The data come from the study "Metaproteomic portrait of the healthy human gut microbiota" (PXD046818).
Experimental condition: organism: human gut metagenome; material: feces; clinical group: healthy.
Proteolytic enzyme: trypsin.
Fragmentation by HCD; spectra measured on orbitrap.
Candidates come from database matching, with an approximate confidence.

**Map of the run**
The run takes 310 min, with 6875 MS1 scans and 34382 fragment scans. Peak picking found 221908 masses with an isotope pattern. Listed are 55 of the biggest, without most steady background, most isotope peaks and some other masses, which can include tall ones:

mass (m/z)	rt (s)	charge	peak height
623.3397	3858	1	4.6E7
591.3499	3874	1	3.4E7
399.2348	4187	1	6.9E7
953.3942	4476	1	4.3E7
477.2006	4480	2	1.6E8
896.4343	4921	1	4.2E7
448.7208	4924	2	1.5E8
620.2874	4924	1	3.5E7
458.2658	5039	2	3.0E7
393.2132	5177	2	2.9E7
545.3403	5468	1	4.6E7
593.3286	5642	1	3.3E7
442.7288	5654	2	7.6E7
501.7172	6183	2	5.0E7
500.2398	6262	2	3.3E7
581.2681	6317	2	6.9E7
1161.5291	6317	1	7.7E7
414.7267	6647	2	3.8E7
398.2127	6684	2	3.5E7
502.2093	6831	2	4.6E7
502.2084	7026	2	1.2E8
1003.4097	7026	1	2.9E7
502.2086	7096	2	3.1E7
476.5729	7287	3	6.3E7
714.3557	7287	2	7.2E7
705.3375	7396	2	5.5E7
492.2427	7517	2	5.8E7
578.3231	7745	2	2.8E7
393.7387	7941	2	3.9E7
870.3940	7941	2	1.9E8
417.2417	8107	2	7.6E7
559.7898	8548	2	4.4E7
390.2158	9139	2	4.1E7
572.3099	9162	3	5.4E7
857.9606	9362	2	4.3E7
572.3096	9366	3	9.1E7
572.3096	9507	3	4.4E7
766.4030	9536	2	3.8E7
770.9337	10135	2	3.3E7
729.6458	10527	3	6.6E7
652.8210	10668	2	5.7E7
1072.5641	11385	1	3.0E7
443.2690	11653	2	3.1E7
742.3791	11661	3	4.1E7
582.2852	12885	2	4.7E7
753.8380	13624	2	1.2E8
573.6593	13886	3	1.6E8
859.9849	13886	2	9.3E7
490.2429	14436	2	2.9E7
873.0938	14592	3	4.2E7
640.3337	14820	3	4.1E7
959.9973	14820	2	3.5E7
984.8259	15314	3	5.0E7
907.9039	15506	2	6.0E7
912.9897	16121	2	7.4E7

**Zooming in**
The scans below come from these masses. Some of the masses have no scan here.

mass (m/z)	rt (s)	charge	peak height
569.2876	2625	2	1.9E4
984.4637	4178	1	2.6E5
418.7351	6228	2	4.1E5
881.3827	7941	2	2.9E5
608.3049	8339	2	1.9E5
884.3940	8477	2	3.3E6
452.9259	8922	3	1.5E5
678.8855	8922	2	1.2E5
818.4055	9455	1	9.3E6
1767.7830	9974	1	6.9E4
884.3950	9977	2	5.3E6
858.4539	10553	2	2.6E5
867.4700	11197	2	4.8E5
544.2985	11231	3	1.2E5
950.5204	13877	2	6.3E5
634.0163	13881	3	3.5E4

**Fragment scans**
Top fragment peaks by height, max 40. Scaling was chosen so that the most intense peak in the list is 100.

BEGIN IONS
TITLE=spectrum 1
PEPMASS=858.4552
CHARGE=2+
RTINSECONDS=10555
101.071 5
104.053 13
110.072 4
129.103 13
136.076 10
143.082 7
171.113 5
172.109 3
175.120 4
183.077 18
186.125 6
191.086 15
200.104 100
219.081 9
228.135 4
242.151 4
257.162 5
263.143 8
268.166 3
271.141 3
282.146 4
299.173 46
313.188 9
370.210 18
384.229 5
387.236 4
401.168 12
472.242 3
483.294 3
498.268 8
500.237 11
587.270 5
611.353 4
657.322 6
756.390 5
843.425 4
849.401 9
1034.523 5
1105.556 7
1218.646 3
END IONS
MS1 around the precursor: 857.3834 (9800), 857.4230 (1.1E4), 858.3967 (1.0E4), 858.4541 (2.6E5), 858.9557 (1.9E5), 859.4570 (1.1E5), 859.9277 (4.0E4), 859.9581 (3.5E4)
Peak annotations: 263.143 is y2 | 849.401 is y8 | 1034.523 is y10 | 1105.556 is y11 | 1218.646 is y12 | 200.104 is b2 | 299.173 is b3 | 370.210 is b4 | 498.268 is b5 | 611.353 is b6 | 183.077 is b2-NH3 | 282.146 is b3-NH3 | 172.109 is a2 | 171.113 is int. VA | 186.125 is int. GK | 191.086 is int. SM-CO | 219.081 is int. SM | 228.135 is int. QV | 242.151 is int. QI | 257.162 is int. AGK | 313.188 is int. AQI | 384.229 is int. AQIA | 401.168 is int. PSSE | 500.237 is int. PSSEV | 587.270 is int. PSSEVS | 101.071 is Q immonium | 104.053 is M immonium
Likeliest peptide: AQVAQIAGKPSSEVSMI
ID confidence: almost certain

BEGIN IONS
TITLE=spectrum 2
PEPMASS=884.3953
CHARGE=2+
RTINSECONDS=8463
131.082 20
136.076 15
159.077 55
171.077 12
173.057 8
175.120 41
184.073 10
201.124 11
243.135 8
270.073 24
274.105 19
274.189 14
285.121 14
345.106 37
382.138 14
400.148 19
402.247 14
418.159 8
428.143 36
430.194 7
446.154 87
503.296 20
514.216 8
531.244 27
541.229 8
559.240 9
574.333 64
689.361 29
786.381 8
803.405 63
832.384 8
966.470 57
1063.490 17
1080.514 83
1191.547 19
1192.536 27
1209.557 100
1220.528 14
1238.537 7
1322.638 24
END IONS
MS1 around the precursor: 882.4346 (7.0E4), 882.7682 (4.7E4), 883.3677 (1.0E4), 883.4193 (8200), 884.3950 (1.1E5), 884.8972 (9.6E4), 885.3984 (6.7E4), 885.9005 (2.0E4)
Peak annotations: 175.120 is y1 | 274.189 is y2 | 402.247 is y3 | 503.296 is y4 | 574.333 is y5 | 689.361 is y6 | 803.405 is y7 | 966.470 is y8 | 1080.514 is y9 | 1209.557 is y10 | 1322.638 is y11 | 159.077 is b2 | 274.105 is b3 | 446.154 is b5 | 559.240 is b6 | 786.381 is y7-NH3 | 1063.490 is y9-NH3 | 1191.547 is y10-H2O | 1192.536 is y10-NH3 | 428.143 is b5-H2O | 541.229 is b6-H2O | 131.082 is a2 | 418.159 is a5 | 531.244 is a6 | 173.057 is int. GS[Formyl] | 243.135 is int. IE | 345.106 is int. GS[Formyl]GD | 136.076 is Y immonium
Likeliest peptide: TGS[Formyl]GDIENYNDATQVR
ID confidence: more likely than not
Also possible: [Formyl]-TGSGDIENYNDATQVR - less likely
These differ only in where the modification sits.

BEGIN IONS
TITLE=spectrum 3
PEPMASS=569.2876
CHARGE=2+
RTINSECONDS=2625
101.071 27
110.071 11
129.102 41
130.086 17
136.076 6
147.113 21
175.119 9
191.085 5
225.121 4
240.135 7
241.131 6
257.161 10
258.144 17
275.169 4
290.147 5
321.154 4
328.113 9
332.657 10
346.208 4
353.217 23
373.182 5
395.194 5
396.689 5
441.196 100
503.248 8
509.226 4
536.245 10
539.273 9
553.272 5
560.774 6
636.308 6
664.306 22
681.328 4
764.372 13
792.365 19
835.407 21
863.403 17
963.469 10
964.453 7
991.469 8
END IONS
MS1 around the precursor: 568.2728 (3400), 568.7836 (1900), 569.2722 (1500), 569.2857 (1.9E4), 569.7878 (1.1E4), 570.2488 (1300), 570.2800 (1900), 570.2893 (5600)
Peak annotations: 147.113 is y1 | 275.169 is y2 | 346.208 is y3 | 373.182 is b3 | 536.245 is b4 | 664.306 is b5 | 332.657 is b5(2+) | 792.365 is b6 | 396.689 is b6(2+) | 863.403 is b7 | 991.469 is b8 | 129.102 is y1-H2O | 130.086 is y1-NH3 | 257.161 is y2-H2O | 258.144 is y2-NH3 | 241.131 is b2-NH3 | 636.308 is a5 | 764.372 is a6 | 835.407 is a7 | 963.469 is a8 | 560.774 is p-NH3(2+) | 101.071 is Q immonium | 136.076 is Y immonium
Likeliest peptide: TRDYQQAQK
ID confidence: almost certain

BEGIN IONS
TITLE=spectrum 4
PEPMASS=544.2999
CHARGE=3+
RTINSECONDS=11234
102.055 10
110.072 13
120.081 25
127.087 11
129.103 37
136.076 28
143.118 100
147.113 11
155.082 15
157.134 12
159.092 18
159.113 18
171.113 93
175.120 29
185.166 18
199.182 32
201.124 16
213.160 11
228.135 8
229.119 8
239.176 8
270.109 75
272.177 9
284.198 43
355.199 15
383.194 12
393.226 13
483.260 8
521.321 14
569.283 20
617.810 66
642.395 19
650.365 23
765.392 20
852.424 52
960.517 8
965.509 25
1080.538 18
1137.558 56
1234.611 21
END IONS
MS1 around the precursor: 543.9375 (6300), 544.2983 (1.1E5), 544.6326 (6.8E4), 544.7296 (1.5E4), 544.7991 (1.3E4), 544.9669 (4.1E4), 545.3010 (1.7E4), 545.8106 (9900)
Peak annotations: 175.120 is y1 | 393.226 is y3 | 521.321 is y4 | 650.365 is y5 | 765.392 is y6 | 852.424 is y7 | 965.509 is y8 | 483.260 is y8(2+) | 1080.538 is y9 | 1137.558 is y10 | 569.283 is y10(2+) | 1234.611 is y11 | 617.810 is y11(2+) | 171.113 is b2 | 284.198 is b3 | 143.118 is a2 | 127.087 is int. PG-CO | 155.082 is int. PG | 185.166 is int. VL-CO | 201.124 is int. LS | 213.160 is int. VL | 229.119 is int. DL | 270.109 is int. PGD | 383.194 is int. LPGD | 102.055 is E immonium | 120.081 is F immonium
Likeliest peptide: AVLLPGDLSDEKFAR
ID confidence: almost certain

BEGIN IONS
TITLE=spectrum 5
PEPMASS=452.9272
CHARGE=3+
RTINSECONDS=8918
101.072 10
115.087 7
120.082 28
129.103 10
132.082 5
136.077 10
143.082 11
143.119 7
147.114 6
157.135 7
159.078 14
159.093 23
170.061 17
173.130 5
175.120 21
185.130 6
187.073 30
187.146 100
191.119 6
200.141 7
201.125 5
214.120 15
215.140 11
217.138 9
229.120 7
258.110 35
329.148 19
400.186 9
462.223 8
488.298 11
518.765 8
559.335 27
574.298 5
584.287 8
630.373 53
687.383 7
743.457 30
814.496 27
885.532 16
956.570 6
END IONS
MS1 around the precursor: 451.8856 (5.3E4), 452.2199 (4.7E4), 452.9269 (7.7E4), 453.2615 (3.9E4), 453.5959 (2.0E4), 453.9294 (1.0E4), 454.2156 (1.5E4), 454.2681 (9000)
Peak annotations: 175.120 is y1 | 488.298 is y4 | 559.335 is y5 | 630.373 is y6 | 743.457 is y7 | 814.496 is y8 | 885.532 is y9 | 956.570 is y10 | 215.140 is b2 | 187.146 is a2 | 115.087 is int. AA-CO | 143.082 is int. AA | 157.135 is int. AL-CO | 159.078 is int. DA-CO | 185.130 is int. AL | 187.073 is int. DA | 201.125 is int. LD-CO | 214.120 is int. AAA | 229.120 is int. LD | 258.110 is int. DAA | 329.148 is int. DAAA
Likeliest peptide: TLDAAAALAAANKR
ID confidence: almost certain

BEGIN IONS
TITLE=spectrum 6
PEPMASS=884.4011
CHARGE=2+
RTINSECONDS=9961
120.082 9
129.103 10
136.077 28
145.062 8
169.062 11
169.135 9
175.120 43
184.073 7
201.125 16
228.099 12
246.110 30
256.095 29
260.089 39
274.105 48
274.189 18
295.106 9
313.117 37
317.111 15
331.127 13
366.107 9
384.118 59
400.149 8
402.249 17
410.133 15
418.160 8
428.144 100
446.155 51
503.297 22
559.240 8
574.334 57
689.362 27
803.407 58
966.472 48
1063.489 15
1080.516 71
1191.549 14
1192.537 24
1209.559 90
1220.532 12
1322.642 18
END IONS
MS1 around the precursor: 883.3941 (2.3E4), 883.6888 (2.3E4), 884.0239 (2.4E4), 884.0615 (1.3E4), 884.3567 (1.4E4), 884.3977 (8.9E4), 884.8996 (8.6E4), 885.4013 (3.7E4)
Peak annotations: 175.120 is y1 | 274.189 is y2 | 402.249 is y3 | 503.297 is y4 | 574.334 is y5 | 689.362 is y6 | 803.407 is y7 | 966.472 is y8 | 1080.516 is y9 | 1209.559 is y10 | 1322.642 is y11 | 274.105 is b3 | 331.127 is b4 | 446.155 is b5 | 559.240 is b6 | 1063.489 is y9-NH3 | 1191.549 is y10-H2O | 1192.537 is y10-NH3 | 169.062 is b2-H2O | 256.095 is b3-H2O | 313.117 is b4-H2O | 428.144 is b5-H2O | 246.110 is a3 | 418.160 is a5 | 145.062 is int. GS | 260.089 is int. SGD | 317.111 is int. GSGD | 136.077 is Y immonium
Likeliest peptide: [Formyl]-TGSGDIENYNDATQVR
ID confidence: highly likely

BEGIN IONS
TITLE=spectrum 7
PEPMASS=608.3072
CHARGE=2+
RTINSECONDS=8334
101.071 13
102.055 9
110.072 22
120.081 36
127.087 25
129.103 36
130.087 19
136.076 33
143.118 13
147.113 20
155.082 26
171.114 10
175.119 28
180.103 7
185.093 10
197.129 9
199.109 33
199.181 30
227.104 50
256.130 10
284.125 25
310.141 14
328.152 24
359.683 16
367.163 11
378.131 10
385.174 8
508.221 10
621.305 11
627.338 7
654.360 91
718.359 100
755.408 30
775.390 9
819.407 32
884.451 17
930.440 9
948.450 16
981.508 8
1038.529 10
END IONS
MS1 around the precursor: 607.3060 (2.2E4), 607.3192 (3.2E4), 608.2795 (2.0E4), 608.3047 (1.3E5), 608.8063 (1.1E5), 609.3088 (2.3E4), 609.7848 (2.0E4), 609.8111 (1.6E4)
Peak annotations: 175.119 is y1 | 508.221 is y4 | 621.305 is y5 | 718.359 is y6 | 359.683 is y6(2+) | 819.407 is y7 | 948.450 is y8 | 171.114 is b2 | 654.360 is y6-CH4SO | 755.408 is y7-CH4SO | 884.451 is y8-CH4SO | 930.440 is y8-H2O | 981.508 is y9-CH4SO | 1038.529 is y10-CH4SO | 143.118 is a2 | 284.125 is int. GPE | 310.141 is int. PET-H2O | 328.152 is int. PET | 385.174 is int. GPET | 102.055 is E immonium
Likeliest peptide: LGPETPLAM[Oxidation]DR
ID confidence: almost certain

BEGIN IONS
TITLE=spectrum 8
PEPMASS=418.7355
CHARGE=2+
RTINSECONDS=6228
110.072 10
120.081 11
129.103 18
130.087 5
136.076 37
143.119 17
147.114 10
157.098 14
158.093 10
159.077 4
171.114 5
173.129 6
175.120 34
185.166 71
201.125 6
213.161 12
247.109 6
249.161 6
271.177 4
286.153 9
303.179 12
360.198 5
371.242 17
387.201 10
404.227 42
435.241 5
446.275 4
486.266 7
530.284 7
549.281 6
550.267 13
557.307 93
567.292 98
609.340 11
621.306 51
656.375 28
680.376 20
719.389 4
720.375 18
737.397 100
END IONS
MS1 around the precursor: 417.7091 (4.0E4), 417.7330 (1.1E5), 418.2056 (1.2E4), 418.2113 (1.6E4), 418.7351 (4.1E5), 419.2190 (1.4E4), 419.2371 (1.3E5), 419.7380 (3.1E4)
Peak annotations: 175.120 is y1 | 303.179 is y3 | 404.227 is y4 | 567.292 is y5 | 680.376 is y6 | 737.397 is y7 | 157.098 is b2 | 158.093 is y1-NH3 | 286.153 is y3-NH3 | 387.201 is y4-NH3 | 549.281 is y5-H2O | 550.267 is y5-NH3 | 719.389 is y7-H2O | 720.375 is y7-NH3 | 360.198 is y7-H2O(2+) | 129.103 is a2 | 143.119 is int. GI-CO | 159.077 is int. TG | 171.114 is int. GI | 136.076 is Y immonium
Likeliest peptide: VGIYTGAR
ID confidence: almost certain

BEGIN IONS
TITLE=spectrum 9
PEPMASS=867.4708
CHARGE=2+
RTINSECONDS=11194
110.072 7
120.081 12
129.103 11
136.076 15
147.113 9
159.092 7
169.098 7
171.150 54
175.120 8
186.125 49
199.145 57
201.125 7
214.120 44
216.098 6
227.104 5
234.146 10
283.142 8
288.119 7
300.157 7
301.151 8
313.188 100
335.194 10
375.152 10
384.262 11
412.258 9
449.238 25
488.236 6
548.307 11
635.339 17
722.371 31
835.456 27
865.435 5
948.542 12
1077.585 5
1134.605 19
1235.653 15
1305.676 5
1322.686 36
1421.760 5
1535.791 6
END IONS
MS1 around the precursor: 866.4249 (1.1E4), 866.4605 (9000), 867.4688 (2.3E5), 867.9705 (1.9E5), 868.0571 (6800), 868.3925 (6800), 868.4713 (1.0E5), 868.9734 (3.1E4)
Peak annotations: 147.113 is y1 | 234.146 is y2 | 335.194 is y3 | 449.238 is y4 | 548.307 is y5 | 635.339 is y6 | 722.371 is y7 | 835.456 is y8 | 948.542 is y9 | 1077.585 is y10 | 1134.605 is y11 | 1235.653 is y12 | 1322.686 is y13 | 1421.760 is y14 | 1535.791 is y15 | 199.145 is b2 | 313.188 is b3 | 412.258 is b4 | 129.103 is y1-H2O | 171.150 is a2 | 384.262 is a4 | 186.125 is int. VN-CO | 201.125 is int. LS | 214.120 is int. VN | 216.098 is int. NT | 283.142 is int. NVS-H2O | 288.119 is int. TGE | 300.157 is int. GEI | 301.151 is int. NVS | 375.152 is int. STGE
Likeliest peptide: VVNVSTGEILSSVNTSK
ID confidence: almost certain

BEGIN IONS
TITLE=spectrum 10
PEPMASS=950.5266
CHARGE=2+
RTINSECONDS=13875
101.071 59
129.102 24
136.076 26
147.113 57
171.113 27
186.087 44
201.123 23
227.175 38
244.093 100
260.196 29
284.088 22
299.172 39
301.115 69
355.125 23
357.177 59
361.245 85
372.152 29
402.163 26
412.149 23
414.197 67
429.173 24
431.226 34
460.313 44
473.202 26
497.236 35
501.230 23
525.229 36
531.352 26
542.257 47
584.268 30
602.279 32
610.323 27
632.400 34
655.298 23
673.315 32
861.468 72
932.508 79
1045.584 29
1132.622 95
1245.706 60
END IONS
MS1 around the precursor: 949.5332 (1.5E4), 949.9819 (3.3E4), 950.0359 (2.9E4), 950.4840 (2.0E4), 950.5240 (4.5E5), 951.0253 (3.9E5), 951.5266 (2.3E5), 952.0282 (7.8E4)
Peak annotations: 147.113 is y1 | 260.196 is y2 | 361.245 is y3 | 460.313 is y4 | 531.352 is y5 | 632.400 is y6 | 861.468 is y9 | 932.508 is y10 | 1045.584 is y11 | 1132.622 is y12 | 1245.706 is y13 | 171.113 is b2 | 299.172 is b3 | 414.197 is b4 | 542.257 is b5 | 129.102 is y1-H2O | 525.229 is b5-NH3 | 186.087 is int. GQ | 201.123 is int. LS | 227.175 is int. LL | 244.093 is int. QD | 301.115 is int. GQD | 357.177 is int. DQL | 372.152 is int. QDQ | 429.173 is int. GQDQ | 101.071 is Q immonium
Likeliest peptide: LGQDQLLSLAGGDTAVTIK
ID confidence: almost certain

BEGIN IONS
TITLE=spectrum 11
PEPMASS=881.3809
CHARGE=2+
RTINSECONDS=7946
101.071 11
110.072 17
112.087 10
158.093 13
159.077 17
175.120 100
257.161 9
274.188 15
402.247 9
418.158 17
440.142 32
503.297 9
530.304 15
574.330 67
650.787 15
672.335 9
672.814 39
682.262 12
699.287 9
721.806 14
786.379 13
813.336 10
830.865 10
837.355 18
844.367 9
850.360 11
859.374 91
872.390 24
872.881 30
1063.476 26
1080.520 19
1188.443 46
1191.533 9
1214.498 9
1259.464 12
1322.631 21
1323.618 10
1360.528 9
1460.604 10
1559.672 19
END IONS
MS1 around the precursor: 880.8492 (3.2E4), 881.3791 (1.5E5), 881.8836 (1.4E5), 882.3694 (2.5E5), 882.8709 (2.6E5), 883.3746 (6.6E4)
Compared with scan 6, the neutral mass is about 6.04 Da lighter. The peaks in common include scan 6's y1, y2, y3, y4, y5, y9 and y11.
Peak annotations: 175.120 is y1 | 274.188 is y2 | 402.247 is y3 | 503.297 is y4 | 574.330 is y5 | 1080.520 is y9 | 1322.631 is y11 | 830.865 is y15(2+) | 159.077 is b2 | 440.142 is b5 | 682.262 is b7 | 1188.443 is b11 | 1259.464 is b12 | 1360.528 is b13 | 158.093 is y1-NH3 | 257.161 is y2-NH3 | 672.335 is y6-NH3 | 786.379 is y7-NH3 | 1063.476 is y9-NH3 | 1191.533 is y10-H2O | 721.806 is y12-NH3(2+) | 872.390 is p-H2O(2+) | 872.881 is p-NH3(2+) | 101.071 is Q immonium | 112.087 is R-NH3 immonium
Likeliest peptide: TGSGDIENYNDATQVR with a sodium ion in place of a proton (+21.982 Da) (unlocalised)
ID confidence: highly likely

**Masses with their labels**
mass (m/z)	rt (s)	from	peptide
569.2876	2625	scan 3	TRDYQQAQK
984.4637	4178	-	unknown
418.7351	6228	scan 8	VGIYTGAR
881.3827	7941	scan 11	TGSGDIENYNDATQVR and a sodium ion in place of a proton (+21.982 Da), position not fixed by the fragments
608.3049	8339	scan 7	LGPETPLAM[Oxidation]DR
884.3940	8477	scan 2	TGS[Formyl]GDIENYNDATQVR (site uncertain)
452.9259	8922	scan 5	TLDAAAALAAANKR
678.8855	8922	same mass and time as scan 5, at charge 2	TLDAAAALAAANKR
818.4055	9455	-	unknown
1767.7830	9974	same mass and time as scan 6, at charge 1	[Formyl]-TGSGDIENYNDATQVR
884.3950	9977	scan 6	[Formyl]-TGSGDIENYNDATQVR
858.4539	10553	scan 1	AQVAQIAGKPSSEVSMI
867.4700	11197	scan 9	VVNVSTGEILSSVNTSK
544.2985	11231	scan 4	AVLLPGDLSDEKFAR
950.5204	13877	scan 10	LGQDQLLSLAGGDTAVTIK
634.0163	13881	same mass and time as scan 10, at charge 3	LGQDQLLSLAGGDTAVTIK